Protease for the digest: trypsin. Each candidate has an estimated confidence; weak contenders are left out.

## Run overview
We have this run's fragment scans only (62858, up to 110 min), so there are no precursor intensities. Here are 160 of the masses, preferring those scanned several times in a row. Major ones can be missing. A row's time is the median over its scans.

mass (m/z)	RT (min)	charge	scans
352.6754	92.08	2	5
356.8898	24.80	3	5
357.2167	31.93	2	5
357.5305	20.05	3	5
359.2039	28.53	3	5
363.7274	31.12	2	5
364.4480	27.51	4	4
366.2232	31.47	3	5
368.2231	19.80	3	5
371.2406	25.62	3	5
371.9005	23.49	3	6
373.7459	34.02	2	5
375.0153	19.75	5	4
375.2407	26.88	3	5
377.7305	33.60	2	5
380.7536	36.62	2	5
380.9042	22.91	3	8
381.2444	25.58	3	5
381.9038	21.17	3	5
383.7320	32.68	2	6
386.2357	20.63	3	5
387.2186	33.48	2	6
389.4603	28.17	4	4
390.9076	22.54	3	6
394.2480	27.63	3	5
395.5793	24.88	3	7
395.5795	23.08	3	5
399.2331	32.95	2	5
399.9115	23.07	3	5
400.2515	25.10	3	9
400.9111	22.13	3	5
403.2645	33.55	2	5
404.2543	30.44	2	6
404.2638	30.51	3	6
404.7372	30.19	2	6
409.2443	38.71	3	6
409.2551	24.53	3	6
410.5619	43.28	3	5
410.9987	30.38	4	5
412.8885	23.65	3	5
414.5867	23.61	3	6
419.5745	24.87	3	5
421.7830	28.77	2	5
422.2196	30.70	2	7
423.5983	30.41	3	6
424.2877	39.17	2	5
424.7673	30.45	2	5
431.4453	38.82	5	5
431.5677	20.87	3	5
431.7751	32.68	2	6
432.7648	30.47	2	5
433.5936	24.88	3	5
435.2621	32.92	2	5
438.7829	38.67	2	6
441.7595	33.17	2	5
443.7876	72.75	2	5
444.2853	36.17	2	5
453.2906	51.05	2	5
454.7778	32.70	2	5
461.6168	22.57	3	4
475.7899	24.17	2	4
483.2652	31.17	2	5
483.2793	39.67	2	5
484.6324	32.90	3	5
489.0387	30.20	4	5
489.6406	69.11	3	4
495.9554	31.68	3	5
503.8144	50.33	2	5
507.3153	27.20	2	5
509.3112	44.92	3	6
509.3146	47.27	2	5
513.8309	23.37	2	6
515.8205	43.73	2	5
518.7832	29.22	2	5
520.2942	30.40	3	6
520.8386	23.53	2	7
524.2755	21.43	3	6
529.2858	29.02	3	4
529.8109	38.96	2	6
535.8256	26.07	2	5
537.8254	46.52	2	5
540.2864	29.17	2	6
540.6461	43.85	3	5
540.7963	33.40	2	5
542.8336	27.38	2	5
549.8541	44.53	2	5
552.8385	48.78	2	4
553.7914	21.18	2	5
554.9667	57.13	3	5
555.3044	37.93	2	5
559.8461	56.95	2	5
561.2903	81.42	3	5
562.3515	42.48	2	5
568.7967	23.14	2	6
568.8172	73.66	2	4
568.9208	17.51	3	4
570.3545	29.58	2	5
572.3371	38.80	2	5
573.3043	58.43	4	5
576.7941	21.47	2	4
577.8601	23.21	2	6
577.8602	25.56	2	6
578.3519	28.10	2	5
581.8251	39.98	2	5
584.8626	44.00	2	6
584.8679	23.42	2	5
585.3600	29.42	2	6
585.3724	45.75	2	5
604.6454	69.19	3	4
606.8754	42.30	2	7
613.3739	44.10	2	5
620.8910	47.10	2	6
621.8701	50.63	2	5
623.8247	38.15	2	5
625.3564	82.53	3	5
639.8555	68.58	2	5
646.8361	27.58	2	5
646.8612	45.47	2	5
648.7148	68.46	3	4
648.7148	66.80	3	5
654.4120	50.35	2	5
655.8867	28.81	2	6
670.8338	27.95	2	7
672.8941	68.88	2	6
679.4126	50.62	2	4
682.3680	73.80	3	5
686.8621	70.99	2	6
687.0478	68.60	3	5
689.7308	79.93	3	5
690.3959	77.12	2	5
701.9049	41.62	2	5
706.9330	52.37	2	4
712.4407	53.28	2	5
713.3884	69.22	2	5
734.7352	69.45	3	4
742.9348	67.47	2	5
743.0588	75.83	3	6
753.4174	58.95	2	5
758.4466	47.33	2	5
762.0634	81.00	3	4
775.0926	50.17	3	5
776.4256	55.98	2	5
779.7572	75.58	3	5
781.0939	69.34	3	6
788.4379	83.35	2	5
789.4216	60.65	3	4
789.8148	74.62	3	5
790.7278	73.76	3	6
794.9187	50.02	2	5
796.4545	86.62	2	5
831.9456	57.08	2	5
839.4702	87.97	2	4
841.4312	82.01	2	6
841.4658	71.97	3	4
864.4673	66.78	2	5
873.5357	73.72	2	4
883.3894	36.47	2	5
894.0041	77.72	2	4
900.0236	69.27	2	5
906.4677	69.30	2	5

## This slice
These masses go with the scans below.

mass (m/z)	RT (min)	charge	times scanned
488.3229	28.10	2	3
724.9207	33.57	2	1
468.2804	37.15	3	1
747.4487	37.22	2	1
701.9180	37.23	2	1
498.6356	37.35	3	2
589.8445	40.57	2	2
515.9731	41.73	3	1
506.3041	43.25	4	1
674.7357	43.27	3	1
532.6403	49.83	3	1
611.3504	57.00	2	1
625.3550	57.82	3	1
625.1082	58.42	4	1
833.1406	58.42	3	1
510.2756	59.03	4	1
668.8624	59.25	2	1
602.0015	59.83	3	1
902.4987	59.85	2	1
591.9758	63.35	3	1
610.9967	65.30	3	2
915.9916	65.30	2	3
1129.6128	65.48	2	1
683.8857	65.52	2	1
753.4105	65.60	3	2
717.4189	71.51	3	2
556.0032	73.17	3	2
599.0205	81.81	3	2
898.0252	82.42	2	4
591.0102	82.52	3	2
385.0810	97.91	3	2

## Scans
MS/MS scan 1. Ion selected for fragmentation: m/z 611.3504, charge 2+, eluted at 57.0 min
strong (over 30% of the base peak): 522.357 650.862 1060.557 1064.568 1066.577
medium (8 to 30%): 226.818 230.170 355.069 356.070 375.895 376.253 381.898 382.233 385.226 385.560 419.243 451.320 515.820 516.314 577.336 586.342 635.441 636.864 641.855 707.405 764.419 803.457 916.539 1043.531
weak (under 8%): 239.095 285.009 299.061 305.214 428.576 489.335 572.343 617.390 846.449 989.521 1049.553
Interpretation: [+304.2071]-ALQGELMR
Estimated confidence: very likely
Annotated peaks:
tag ion: 305.214
b1: 376.253
y3: 419.243
b2: 489.335
b3: 617.390
b5: 803.457
y7: 846.449
b6: 916.539

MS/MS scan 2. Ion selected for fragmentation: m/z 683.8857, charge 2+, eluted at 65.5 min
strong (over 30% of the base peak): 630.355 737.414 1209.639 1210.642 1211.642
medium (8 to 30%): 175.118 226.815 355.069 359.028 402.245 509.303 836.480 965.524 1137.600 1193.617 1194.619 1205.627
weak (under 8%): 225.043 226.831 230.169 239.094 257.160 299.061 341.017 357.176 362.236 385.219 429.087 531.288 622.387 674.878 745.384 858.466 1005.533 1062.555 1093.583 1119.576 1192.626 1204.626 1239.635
Interpretation: [+304.2071]-GFIDVEQVR
Estimated confidence: near certain
Annotated peaks:
y1: 175.118
y2-17: 257.160
int. VEQ: 357.176
b1: 362.236
y3-17: 385.219
y3: 402.245
b2: 509.303
y4: 531.288
b3: 622.387
y5: 630.355
parent-18(2+): 674.878
b4: 737.414
y6: 745.384
b5: 836.480
y7: 858.466
b6: 965.524
y8: 1005.533
b7: 1093.583

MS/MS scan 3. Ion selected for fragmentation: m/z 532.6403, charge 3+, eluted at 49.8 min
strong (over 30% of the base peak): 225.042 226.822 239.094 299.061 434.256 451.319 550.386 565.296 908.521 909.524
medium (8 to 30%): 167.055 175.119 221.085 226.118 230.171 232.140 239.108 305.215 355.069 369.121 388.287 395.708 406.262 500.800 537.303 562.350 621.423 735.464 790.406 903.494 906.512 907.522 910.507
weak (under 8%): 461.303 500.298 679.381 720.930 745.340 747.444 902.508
Interpretation: [+304.2071]-EMPQAGQVK[+304.2071]
Estimated confidence: near certain
Annotated peaks:
tag ion: 305.215
a1: 406.262
b1: 434.256
y1: 451.319
a2: 537.303
y2: 550.386
b2: 565.296
y4: 735.464
b4: 790.406

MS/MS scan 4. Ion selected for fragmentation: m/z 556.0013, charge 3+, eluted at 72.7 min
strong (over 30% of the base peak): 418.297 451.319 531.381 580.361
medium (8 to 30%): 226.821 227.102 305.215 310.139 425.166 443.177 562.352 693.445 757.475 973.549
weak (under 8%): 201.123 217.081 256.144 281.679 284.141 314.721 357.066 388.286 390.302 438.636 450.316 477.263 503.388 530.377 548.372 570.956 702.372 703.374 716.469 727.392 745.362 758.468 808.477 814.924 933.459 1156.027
Interpretation: [+304.2071]-ILPETDLEK[+304.2071]
Estimated confidence: near certain
Annotated peaks:
int. TD: 217.081
int. PE: 227.102
y2-18(2+): 281.679
tag ion: 305.215
a1: 390.302
b1: 418.297
int. PETD: 443.177
y1: 451.319
a2: 503.388
b2: 531.381
y2-18: 562.352
y2: 580.361
y3: 693.445
b4: 757.475
y4: 808.477
b6: 973.549

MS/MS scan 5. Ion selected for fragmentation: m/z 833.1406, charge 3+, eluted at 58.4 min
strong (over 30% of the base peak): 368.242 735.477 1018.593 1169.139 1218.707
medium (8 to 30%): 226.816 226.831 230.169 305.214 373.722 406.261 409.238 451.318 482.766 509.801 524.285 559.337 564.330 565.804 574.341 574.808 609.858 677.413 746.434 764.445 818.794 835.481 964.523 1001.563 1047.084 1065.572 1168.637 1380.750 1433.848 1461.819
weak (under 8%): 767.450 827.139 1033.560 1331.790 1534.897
Interpretation: [+304.2071]-TTGLSAETTITVPADQRK[+304.2071]
Estimated confidence: near certain
Annotated peaks:
tag ion: 305.214
y3(2+): 368.242
b1: 406.261
y1: 451.318
y6(2+): 509.801
y7(2+): 559.337
b3: 564.330
y8(2+): 609.858
b4: 677.413
y3: 735.477
b5-18: 746.434
b5: 764.445
y11(2+): 767.450
parent-18(3+): 827.139
b6: 835.481
b7: 964.523
y6-17: 1001.563
y6: 1018.593
b8: 1065.572
y8: 1218.707
y9: 1331.790
b11: 1380.750
b12-18: 1461.819

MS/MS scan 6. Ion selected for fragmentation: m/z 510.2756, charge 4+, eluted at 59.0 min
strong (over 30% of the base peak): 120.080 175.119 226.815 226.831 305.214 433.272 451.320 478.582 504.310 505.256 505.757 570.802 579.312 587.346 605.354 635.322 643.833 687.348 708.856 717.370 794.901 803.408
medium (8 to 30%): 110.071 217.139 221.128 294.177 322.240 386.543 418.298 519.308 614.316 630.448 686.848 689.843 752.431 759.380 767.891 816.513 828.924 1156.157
Interpretation: [+304.2071]-QATFEEMIARRPER
Estimated confidence: very likely
Annotated peaks:
imm. F: 120.080
y1: 175.119
tag ion: 305.214
y9(3+): 386.543
b1: 433.272
y11(3+): 478.582
b2: 504.310
y9-17(2+): 570.802
y9(2+): 579.312
b3-18: 587.346
b3: 605.354
y10-17(2+): 635.322
y10(2+): 643.833
y11-17(2+): 708.856
y11(2+): 717.370
b4: 752.431
y12-17(2+): 759.380
y12(2+): 767.891
y13-17(2+): 794.901
y13(2+): 803.408

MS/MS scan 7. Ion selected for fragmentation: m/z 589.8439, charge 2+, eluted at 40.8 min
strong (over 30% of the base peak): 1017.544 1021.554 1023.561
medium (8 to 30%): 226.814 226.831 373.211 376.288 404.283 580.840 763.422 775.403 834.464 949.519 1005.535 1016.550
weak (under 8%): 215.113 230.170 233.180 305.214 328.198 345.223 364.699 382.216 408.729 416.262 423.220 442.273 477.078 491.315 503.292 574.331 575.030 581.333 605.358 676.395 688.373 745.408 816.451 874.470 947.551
Interpretation: [+304.2071]-VSNASALGR
Estimated confidence: near certain
Annotated peaks:
y2-17: 215.113
tag ion: 305.214
y3-17: 328.198
y3: 345.223
a1: 376.288
b1: 404.283
y4: 416.262
b2: 491.315
y5: 503.292
y6: 574.331
parent-18(2+): 580.840
parent-17(2+): 581.333
b3: 605.358
b4: 676.395
y7: 688.373
b5: 763.422
y8: 775.403
b6-18: 816.451
b6: 834.464
b7: 947.551

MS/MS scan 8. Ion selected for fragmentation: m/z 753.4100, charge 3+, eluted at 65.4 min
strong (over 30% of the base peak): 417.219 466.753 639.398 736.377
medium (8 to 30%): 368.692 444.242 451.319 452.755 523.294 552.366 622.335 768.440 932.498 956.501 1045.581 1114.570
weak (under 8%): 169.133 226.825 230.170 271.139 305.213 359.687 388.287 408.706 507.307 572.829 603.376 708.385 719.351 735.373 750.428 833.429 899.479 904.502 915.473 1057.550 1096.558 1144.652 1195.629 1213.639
Interpretation: [+304.2071]-TTDNPVLVGTGMESTK[+304.2071]
Estimated confidence: near certain
Annotated peaks:
tag ion: 305.213
y1: 451.319
b2: 507.307
y2: 552.366
b3: 622.335
y3: 639.398
a4: 708.385
b4-17: 719.351
b4: 736.377
y4-18: 750.428
y4: 768.440
b5: 833.429
y5: 899.479
a6: 904.502
b6-17: 915.473
b6: 932.498
y6: 956.501
b7: 1045.581
y7: 1057.550
y8-18: 1096.558
y8: 1114.570
b8: 1144.652
y9-18: 1195.629
y9: 1213.639

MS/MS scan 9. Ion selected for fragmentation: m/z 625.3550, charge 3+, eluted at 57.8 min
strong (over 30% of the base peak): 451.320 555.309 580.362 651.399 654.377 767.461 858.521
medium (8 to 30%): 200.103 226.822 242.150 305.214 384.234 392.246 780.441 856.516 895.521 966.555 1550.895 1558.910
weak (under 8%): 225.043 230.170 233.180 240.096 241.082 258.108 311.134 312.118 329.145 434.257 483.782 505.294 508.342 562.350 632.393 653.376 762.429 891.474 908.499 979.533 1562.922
Interpretation: [+304.2071]-SYVLQAQEAEK[+304.2071]
Estimated confidence: near certain
Annotated peaks:
int. QA: 200.103
int. QE-18: 240.096
int. LQ: 242.150
int. QE: 258.108
tag ion: 305.214
int. AQE-18: 311.134
int. AQE: 329.145
b1: 392.246
y1: 451.320
b2: 555.309
y2-18: 562.350
y2: 580.362
y3: 651.399
b3: 654.377
y4-18: 762.429
b4: 767.461
y4: 780.441
y5-17: 891.474
b5: 895.521
y5: 908.499
b6: 966.555
y6: 979.533

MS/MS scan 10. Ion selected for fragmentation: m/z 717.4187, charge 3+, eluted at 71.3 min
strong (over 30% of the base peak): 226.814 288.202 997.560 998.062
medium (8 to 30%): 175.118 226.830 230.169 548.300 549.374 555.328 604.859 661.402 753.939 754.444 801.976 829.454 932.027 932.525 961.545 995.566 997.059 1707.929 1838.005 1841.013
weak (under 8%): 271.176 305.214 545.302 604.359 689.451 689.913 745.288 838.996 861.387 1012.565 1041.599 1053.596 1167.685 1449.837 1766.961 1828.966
Interpretation: [+304.2071]-GADK[+304.2071]Q[+0.9840]VIGQVAADLR
Estimated confidence: near certain
Annotated peaks:
y1: 175.118
y2-17: 271.176
y2: 288.202
tag ion: 305.214
y5: 545.302
b3: 548.300
b5(2+): 555.328
b6(2+): 604.859
b7(2+): 661.402
b8(2+): 689.913
b9(2+): 753.939
b9(2+)+i: 754.444
y12(2+): 801.976
y8: 829.454
b11(2+): 838.996
b13(2+): 932.027
b13(2+)+i: 932.525
y10: 1041.599

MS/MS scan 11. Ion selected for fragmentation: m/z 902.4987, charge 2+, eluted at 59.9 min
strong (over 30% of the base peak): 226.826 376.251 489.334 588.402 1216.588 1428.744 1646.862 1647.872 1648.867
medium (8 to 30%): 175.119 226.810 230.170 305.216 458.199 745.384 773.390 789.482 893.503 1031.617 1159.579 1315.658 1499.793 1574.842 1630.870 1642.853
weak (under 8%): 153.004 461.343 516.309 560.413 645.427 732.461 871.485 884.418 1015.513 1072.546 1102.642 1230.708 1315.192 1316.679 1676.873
Interpretation: [+304.2071]-ALVGSGIEAQVNGER
Estimated confidence: near certain
Annotated peaks:
y1: 175.119
tag ion: 305.216
b1: 376.251
y4-17: 458.199
a2: 461.343
b2: 489.334
a3: 560.413
b3: 588.402
b4: 645.427
b5: 732.461
y7: 773.390
b6: 789.482
y8-18: 884.418
parent-18(2+): 893.503
y9: 1015.513
b8: 1031.617
y10: 1072.546
b9: 1102.642
y11: 1159.579
y12: 1216.588
b10: 1230.708
y13: 1315.658
y14: 1428.744

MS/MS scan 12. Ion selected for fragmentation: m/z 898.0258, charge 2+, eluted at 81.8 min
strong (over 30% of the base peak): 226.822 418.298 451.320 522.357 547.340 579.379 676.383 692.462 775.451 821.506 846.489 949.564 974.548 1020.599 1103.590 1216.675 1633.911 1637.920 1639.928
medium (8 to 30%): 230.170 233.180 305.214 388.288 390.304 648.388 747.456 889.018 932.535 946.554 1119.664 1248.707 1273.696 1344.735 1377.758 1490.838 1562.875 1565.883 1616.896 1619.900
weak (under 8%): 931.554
Interpretation: [+304.2071]-LEEVAQELGAK[+304.2071]
Estimated confidence: near certain
Annotated peaks:
tag ion: 305.214
a1: 390.304
b1: 418.298
y1: 451.320
y2: 522.357
b2: 547.340
y3: 579.379
a3: 648.388
b3: 676.383
y4: 692.462
a4: 747.456
b4: 775.451
y5: 821.506
b5: 846.489
parent-18(2+): 889.018
y6-18: 931.554
y6-17: 932.535
a6: 946.554
y6: 949.564
b6: 974.548
y7: 1020.599
b7: 1103.590
y8: 1119.664
b8: 1216.675
y9: 1248.707
b9: 1273.696
b10: 1344.735
y10: 1377.758

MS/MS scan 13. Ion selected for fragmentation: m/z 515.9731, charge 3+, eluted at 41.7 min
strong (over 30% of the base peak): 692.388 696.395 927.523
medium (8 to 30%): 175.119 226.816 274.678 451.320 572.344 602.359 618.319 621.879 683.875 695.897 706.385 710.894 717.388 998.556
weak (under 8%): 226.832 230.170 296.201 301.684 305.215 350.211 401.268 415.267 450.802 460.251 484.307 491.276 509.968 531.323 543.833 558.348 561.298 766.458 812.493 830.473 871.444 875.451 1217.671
Interpretation: [+304.2071]-SRAPLVGTGVER
Estimated confidence: near certain
Annotated peaks:
y1: 175.119
b2(2+): 274.678
b3-17(2+): 301.684
tag ion: 305.215
b4-17(2+): 350.211
b5(2+): 415.267
y4: 460.251
b7-18(2+): 484.307
y10-17(2+): 491.276
parent-18(3+): 509.968
b2-17: 531.323
b8(2+): 543.833
y5: 561.298
b9(2+): 572.344
b3-17: 602.359
y6: 618.319
b10(2+): 621.879
y7: 717.388
b5-17: 812.493
y8: 830.473
y9: 927.523
y10: 998.556

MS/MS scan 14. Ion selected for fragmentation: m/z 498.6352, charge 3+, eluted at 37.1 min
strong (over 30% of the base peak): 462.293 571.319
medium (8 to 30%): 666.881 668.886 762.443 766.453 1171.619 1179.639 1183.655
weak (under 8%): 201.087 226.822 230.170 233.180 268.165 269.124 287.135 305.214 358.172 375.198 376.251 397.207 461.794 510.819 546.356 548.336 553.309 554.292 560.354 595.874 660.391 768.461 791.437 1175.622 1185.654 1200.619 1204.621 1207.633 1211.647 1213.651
Interpretation: [+304.2071]-AK[+304.2071]DPVAER
Estimated confidence: near certain
Annotated peaks:
int. AE: 201.087
int. PVA: 268.165
y2-17: 287.135
tag ion: 305.214
y3-17: 358.172
y3: 375.198
b1: 376.251
int. PVAE: 397.207
b3(2+): 462.293
b4(2+): 510.819
int. K[+304.2071]D: 548.336
y5-18: 553.309
y5-17: 554.292
b5(2+): 560.354
y5: 571.319
b6(2+): 595.874
b7(2+): 660.391

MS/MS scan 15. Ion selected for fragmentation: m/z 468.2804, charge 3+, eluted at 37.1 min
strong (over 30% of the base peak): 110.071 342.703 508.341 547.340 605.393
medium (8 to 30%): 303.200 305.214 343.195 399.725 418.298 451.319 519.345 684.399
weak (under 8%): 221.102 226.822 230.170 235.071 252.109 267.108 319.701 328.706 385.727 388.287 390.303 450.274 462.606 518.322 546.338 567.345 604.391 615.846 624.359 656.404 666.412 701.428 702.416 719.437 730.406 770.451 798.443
Interpretation: [+304.2071]-LEHNPGK[+304.2071]
Estimated confidence: near certain
Annotated peaks:
imm. H: 110.071
int. HN: 252.109
int. EH: 267.108
y3(2+): 303.200
tag ion: 305.214
b3(2+): 342.703
a1: 390.303
b4(2+): 399.725
b1: 418.298
y1: 451.319
parent-17(3+): 462.606
y2: 508.341
a2: 519.345
b2: 547.340
y3: 605.393
a3: 656.404
b3: 684.399
y4-18: 701.428
y4-17: 702.416
y4: 719.437
a4: 770.451
b4: 798.443

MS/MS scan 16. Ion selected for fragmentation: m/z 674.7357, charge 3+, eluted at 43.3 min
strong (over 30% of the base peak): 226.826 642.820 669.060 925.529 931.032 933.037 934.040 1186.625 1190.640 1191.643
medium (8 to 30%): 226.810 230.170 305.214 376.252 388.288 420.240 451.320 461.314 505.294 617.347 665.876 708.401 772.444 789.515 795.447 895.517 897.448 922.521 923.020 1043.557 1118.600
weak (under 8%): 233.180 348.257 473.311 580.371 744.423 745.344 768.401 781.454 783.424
Interpretation: [+304.2071]-RSELASERPQIK[+304.2071]
Estimated confidence: very likely
Annotated peaks:
tag ion: 305.214
y1: 451.320
b1: 461.314
y5(2+): 473.311
b8(2+): 617.347
b9(2+): 665.876
parent-17(3+): 669.060
y11-18(2+): 772.444
y11(2+): 781.454
y4: 789.515

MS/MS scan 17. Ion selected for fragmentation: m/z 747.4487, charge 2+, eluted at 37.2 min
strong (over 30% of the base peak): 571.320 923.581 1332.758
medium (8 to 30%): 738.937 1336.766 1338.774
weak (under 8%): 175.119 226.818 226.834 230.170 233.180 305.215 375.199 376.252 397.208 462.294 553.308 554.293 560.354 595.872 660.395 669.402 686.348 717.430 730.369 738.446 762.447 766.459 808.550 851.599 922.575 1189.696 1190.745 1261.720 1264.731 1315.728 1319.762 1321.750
The same neutral mass as scan 14, in a different charge state and at about the same time. The peaks in common include that scan's b1, b5(2+), b6(2+), b7(2+), y3 and y5.
Interpretation: [+304.2071]-AK[+304.2071]DPVAER
Estimated confidence: near certain
Annotated peaks:
y1: 175.119
tag ion: 305.215
y3: 375.199
b1: 376.252
int. PVAE: 397.208
y5-18: 553.308
y5-17: 554.293
b5(2+): 560.354
y5: 571.320
b6(2+): 595.872
b7(2+): 660.395
y6: 686.348
parent-18(2+): 738.446
parent-17(2+): 738.937
b2: 808.550
b3: 923.581
b6: 1190.745

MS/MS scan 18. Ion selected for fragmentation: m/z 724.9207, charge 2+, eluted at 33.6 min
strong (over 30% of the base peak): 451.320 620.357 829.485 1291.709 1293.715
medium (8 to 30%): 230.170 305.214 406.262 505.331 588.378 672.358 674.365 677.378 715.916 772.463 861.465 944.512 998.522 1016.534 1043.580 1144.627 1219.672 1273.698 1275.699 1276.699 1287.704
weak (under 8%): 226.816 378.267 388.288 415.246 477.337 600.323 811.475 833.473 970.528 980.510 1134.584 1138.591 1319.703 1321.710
Interpretation: [+304.2071]-TVDGPSHK[+304.2071]
Estimated confidence: near certain
Annotated peaks:
tag ion: 305.214
a1: 378.267
b1: 406.262
y5(2+): 415.246
y1: 451.320
a2: 477.337
b2: 505.331
y2: 588.378
b3: 620.357
b4: 677.378
parent-18(2+): 715.916
y4: 772.463
y5-18: 811.475
y5: 829.485
a6: 833.473
b6: 861.465
y6: 944.512
a7: 970.528
b7-18: 980.510
b7: 998.522
y7: 1043.580

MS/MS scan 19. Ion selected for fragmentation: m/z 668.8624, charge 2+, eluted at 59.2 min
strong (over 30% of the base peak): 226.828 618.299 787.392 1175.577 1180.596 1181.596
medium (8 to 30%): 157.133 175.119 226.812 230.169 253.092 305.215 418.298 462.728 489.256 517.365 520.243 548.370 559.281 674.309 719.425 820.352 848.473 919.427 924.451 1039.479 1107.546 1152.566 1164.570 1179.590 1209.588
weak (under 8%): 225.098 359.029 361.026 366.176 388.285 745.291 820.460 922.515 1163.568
Interpretation: [+304.2071]-LVSDEWQR
Estimated confidence: near certain
Annotated peaks:
y1: 175.119
tag ion: 305.215
b1: 418.298
y3: 489.256
b2: 517.365
y4: 618.299
b4: 719.425
y6: 820.352
b5: 848.473
y7: 919.427

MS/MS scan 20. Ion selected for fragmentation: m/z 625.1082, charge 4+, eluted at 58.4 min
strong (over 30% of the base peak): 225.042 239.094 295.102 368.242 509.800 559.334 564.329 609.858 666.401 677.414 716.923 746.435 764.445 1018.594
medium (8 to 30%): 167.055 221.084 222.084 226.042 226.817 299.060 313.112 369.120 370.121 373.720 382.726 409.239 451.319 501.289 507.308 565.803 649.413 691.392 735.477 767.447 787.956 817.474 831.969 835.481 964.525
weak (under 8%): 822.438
The same neutral mass as scan 5, in a different charge state and at about the same time. Shared peaks include scan 5's y1, y3, y3(2+), y6, y6(2+), y7(2+), y8(2+) and y11(2+).
Interpretation: [+304.2071]-TTGLSAETTITVPADQRK[+304.2071]
Estimated confidence: near certain
Annotated peaks:
y3(2+): 368.242
y1: 451.319
y6-17(2+): 501.289
b2: 507.308
y6(2+): 509.800
y7(2+): 559.334
b3: 564.329
y8(2+): 609.858
y9(2+): 666.401
b4: 677.414
y10(2+): 716.923
y3: 735.477
b5-18: 746.435
b5: 764.445
y11(2+): 767.447
b6-18: 817.474
y12(2+): 831.969
b6: 835.481
b7: 964.525
y6: 1018.594

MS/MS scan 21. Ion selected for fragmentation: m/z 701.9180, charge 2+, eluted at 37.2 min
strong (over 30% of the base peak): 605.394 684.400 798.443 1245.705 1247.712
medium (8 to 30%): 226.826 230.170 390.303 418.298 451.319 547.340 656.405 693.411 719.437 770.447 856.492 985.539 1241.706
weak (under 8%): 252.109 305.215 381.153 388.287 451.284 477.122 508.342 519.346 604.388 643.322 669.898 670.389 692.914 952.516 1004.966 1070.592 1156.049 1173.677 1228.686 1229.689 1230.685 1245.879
The same neutral mass as scan 15, in a different charge state and at about the same time. Shared peaks include that scan's b1, b2, b3, b4, y1, y2, y3 and y4.
Interpretation: [+304.2071]-LEHNPGK[+304.2071]
Estimated confidence: near certain
Annotated peaks:
int. HN: 252.109
tag ion: 305.215
int. EHN: 381.153
a1: 390.303
b1: 418.298
y1: 451.319
y2: 508.342
a2: 519.346
b2: 547.340
y3: 605.394
a3: 656.405
b3: 684.400
parent-18(2+): 692.914
parent-17(2+): 693.411
y4: 719.437
a4: 770.447
b4: 798.443
y5: 856.492
b6: 952.516
y6: 985.539

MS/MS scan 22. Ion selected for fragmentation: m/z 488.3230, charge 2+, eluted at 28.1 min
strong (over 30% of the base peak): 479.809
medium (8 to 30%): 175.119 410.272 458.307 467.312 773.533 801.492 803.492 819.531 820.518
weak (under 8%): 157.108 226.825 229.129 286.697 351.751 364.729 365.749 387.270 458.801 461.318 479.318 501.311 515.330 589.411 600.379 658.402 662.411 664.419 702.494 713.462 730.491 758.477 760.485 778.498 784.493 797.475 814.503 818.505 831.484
Interpretation: not identified

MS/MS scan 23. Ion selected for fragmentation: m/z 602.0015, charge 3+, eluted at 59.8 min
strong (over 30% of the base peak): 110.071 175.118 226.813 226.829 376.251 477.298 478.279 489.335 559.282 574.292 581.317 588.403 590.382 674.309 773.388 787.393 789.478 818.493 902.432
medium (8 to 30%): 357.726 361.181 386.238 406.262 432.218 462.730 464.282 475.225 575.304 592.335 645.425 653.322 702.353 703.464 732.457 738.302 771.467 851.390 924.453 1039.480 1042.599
Same neutral mass as scan 11, at another charge and at about the same time. Shared peaks include that scan's b1, b2, b3, b4, b5, b6, y1 and y7.
Interpretation: [+304.2071]-ALVGSGIEAQVNGER
Estimated confidence: near certain
Annotated peaks:
y1: 175.118
y3: 361.181
b1: 376.251
y4: 475.225
b2: 489.335
y5: 574.292
b3: 588.403
b4: 645.425
y6: 702.353
b5: 732.457
b6-18: 771.467
y7: 773.388
b6: 789.478
y8: 902.432

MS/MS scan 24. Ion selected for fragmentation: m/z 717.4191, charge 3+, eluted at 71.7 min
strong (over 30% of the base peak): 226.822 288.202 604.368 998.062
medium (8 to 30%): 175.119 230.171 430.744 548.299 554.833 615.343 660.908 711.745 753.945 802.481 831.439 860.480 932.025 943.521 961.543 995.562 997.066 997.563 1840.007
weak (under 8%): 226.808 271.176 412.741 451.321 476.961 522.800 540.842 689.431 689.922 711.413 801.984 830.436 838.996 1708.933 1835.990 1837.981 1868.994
Same precursor as scan 10 and at about the same time. A modification may sit on another residue here, which would move the fragments between the two sites. Shared peaks include scan 10's b3, b9(2+), b11(2+), b13(2+), y1, y2 and y12(2+).
Interpretation: [+304.2071]-GADK[+304.2071]QVIGQ[+0.9840]VAADLR
Estimated confidence: very likely
Annotated peaks:
y1: 175.119
y2-17: 271.176
y2: 288.202
b3: 548.299
b5(2+): 554.833
b6(2+): 604.368
b7(2+): 660.908
parent-18(3+): 711.413
parent-17(3+): 711.745
b9(2+): 753.945
y12(2+): 801.984
y12(2+)+i: 802.481
y8: 830.436
b11(2+): 838.996
b13(2+): 932.025
y9: 943.521

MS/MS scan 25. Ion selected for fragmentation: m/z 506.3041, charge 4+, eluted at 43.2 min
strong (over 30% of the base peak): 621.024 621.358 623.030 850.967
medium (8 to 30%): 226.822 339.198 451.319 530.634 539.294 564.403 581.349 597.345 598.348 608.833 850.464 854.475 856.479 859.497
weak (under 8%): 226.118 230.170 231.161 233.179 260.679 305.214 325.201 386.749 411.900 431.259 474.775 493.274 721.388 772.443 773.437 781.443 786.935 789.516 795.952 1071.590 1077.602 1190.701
The same neutral mass as scan 16, at another charge and at about the same time. Shared peaks include that scan's y1, y4 and y11(2+).
Interpretation: [+304.2071]-RSELASERPQIK[+304.2071]
Estimated confidence: near certain
Annotated peaks:
b1(2+): 231.161
tag ion: 305.214
b3(2+): 339.198
y4-17(2+): 386.749
b8(3+): 411.900
b5(2+): 431.259
y1: 451.319
b6(2+): 474.775
b7(2+): 539.294
y2: 564.403
y7(2+): 581.349
b8-17(2+): 608.833
b10-17(2+): 721.388
y11-18(2+): 772.443
y11(2+): 781.443
y4: 789.516

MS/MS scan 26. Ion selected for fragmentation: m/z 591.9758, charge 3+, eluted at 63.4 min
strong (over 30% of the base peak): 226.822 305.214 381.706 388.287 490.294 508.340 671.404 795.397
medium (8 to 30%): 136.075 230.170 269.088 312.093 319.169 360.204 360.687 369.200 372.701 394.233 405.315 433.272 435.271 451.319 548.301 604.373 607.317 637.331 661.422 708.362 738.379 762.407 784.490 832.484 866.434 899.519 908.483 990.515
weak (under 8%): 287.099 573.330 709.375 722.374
Interpretation: [+304.2071]-QGM[+15.9949]TQISTGDLFR
Estimated confidence: near certain
Annotated peaks:
tag ion: 305.214
b1: 433.272
y3: 435.271
b2: 490.294
b3-64: 573.330
y5: 607.317
b3: 637.331
y6: 708.362
b4: 738.379
y7: 795.397
b5: 866.434
y8: 908.483

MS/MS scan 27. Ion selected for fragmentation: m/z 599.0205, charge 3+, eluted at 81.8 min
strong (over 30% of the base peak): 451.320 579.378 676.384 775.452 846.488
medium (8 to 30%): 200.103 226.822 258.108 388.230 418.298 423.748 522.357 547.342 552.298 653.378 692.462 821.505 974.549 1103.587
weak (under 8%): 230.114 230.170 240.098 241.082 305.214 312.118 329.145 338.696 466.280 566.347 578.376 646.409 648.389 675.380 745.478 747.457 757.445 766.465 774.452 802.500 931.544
Same neutral mass as scan 12, in a different charge state and at about the same time. The peaks in common include scan 12's b5, b6, b7, y1, y2, y3, y4 and y5.
Interpretation: [+304.2071]-LEEVAQELGAK[+304.2071]
Estimated confidence: near certain
Annotated peaks:
int. AQ: 200.103
int. QE-28: 230.114
int. QE-18: 240.098
int. QE: 258.108
tag ion: 305.214
int. AQE: 329.145
b1: 418.298
y1: 451.320
y6-18(2+): 466.280
y2: 522.357
b2: 547.342
y3: 579.378
a3: 648.389
b3: 676.384
y4: 692.462
a4: 747.457
b4-18: 757.445
b4: 775.452
y5: 821.505
b5: 846.488
b6: 974.549
b7: 1103.587

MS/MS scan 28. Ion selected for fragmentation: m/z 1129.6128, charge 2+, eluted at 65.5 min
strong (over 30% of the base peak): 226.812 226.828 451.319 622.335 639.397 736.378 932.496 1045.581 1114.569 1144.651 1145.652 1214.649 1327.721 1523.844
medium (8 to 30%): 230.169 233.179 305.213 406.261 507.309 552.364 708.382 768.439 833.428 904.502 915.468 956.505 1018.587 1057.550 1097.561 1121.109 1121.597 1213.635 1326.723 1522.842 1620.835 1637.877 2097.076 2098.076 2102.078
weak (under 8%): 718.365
The same neutral mass as scan 8, at another charge and at about the same time. Recurring here: scan 8's y1, y2, y3, y4, y6, y7, y8 and y9.
Interpretation: [+304.2071]-TTDNPVLVGTGMESTK[+304.2071]
Estimated confidence: near certain
Annotated peaks:
tag ion: 305.213
b1: 406.261
y1: 451.319
b2: 507.309
y2: 552.364
b3: 622.335
y3: 639.397
a4: 708.382
b4-18: 718.365
b4: 736.378
y4: 768.439
b5: 833.428
a6: 904.502
b6-17: 915.468
b6: 932.496
y6: 956.505
b7: 1045.581
y7: 1057.550
y8: 1114.569
b8: 1144.651
b8+i: 1145.652
y9: 1213.635
y10: 1326.723
y10+i: 1327.721
y12: 1522.842
y12+i: 1523.844

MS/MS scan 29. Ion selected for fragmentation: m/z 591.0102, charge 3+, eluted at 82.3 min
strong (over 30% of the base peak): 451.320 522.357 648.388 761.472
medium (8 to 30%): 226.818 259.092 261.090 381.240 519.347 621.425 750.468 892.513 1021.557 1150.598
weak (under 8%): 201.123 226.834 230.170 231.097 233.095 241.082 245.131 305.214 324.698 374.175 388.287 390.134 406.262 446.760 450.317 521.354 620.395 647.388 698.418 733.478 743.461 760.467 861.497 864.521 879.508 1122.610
Interpretation: [+304.2071]-TLELMEEVAK[+304.2071]
Estimated confidence: near certain
Annotated peaks:
int. EE-28: 231.097
int. ME-28: 233.095
int. EE-18: 241.082
int. LM: 245.131
int. EE: 259.092
int. ME: 261.090
tag ion: 305.214
int. ELM: 374.175
int. MEE: 390.134
b1: 406.262
y1: 451.320
b2: 519.347
y2: 522.357
a3: 620.395
y3: 621.425
b3: 648.388
a4: 733.478
b4-18: 743.461
y4: 750.468
b4: 761.472
y5-18: 861.497
a5: 864.521
y5: 879.508
b5: 892.513
b6: 1021.557
a7: 1122.610
b7: 1150.598

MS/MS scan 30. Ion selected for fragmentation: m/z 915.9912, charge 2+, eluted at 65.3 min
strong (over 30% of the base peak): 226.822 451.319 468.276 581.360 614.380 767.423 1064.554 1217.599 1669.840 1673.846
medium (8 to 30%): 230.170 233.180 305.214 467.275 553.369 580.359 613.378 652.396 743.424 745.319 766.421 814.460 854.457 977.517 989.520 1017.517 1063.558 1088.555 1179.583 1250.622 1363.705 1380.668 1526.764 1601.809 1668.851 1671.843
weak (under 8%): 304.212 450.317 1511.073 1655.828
Interpretation: [+304.2071]-YIADSYAEYK[+304.2071]
Estimated confidence: near certain
Annotated peaks:
tag ion: 305.214
y1: 451.319
b1: 468.276
a2: 553.369
b2: 581.360
y2: 614.380
b3: 652.396
y3: 743.424
b4: 767.423
y4: 814.460
b5: 854.457
y5: 977.517
a6: 989.520
b6: 1017.517
y6: 1064.554
b7: 1088.555
y7: 1179.583
b8: 1217.599
y8: 1250.622
y9: 1363.705
b9: 1380.668

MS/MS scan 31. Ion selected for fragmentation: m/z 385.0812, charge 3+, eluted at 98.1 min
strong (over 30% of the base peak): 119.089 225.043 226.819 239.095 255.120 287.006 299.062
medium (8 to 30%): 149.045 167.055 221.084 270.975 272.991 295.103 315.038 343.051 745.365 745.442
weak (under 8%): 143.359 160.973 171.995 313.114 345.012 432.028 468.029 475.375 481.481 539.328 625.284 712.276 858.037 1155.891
Interpretation: no confident match

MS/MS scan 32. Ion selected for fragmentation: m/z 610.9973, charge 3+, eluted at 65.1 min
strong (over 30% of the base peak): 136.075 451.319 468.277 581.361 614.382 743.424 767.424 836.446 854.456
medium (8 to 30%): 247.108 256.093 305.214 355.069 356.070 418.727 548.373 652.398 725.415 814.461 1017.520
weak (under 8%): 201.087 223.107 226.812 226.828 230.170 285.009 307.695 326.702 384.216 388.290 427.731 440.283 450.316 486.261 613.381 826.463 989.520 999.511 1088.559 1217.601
The same neutral mass as scan 30, in a different charge state and at about the same time. Recurring here: that scan's b5, b6, b7, b8, y1, y2, y3 and y4.
Interpretation: [+304.2071]-YIADSYAEYK[+304.2071]
Estimated confidence: near certain
Annotated peaks:
imm. Y: 136.075
int. AE: 201.087
tag ion: 305.214
y2(2+): 307.695
a1: 440.283
y1: 451.319
b1: 468.277
b2: 581.361
y2: 614.382
b3: 652.398
y3-18: 725.415
y3: 743.424
b4: 767.424
y4: 814.461
a5: 826.463
b5-18: 836.446
b5: 854.456
a6: 989.520
b6-18: 999.511
b6: 1017.520
b7: 1088.559
b8: 1217.601

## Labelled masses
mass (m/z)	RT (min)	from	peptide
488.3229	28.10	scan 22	not assigned
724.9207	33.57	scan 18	[+304.2071]-TVDGPSHK[+304.2071]
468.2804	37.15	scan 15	[+304.2071]-LEHNPGK[+304.2071]
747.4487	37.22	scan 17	[+304.2071]-AK[+304.2071]DPVAER
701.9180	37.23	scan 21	[+304.2071]-LEHNPGK[+304.2071]
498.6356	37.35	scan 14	[+304.2071]-AK[+304.2071]DPVAER
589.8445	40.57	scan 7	[+304.2071]-VSNASALGR
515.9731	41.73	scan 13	[+304.2071]-SRAPLVGTGVER
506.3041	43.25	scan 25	[+304.2071]-RSELASERPQIK[+304.2071]
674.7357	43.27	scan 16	[+304.2071]-RSELASERPQIK[+304.2071]
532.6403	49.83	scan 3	[+304.2071]-EMPQAGQVK[+304.2071]
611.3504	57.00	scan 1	[+304.2071]-ALQGELMR
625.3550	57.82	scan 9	[+304.2071]-SYVLQAQEAEK[+304.2071]
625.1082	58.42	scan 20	[+304.2071]-TTGLSAETTITVPADQRK[+304.2071]
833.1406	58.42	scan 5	[+304.2071]-TTGLSAETTITVPADQRK[+304.2071]
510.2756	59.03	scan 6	[+304.2071]-QATFEEMIARRPER
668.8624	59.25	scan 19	[+304.2071]-LVSDEWQR
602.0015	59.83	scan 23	[+304.2071]-ALVGSGIEAQVNGER
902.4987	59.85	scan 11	[+304.2071]-ALVGSGIEAQVNGER
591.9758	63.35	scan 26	[+304.2071]-QGM[+15.9949]TQISTGDLFR
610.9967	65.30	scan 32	[+304.2071]-YIADSYAEYK[+304.2071]
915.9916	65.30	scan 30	[+304.2071]-YIADSYAEYK[+304.2071]
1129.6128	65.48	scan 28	[+304.2071]-TTDNPVLVGTGMESTK[+304.2071]
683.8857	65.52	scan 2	[+304.2071]-GFIDVEQVR
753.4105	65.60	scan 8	[+304.2071]-TTDNPVLVGTGMESTK[+304.2071]
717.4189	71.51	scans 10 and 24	[+304.2071]-GADK[+304.2071]Q[+0.9840]VIGQVAADLR
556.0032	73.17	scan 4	[+304.2071]-ILPETDLEK[+304.2071]
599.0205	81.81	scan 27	[+304.2071]-LEEVAQELGAK[+304.2071]
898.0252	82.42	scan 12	[+304.2071]-LEEVAQELGAK[+304.2071]
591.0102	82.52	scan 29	[+304.2071]-TLELMEEVAK[+304.2071]
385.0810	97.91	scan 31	not assigned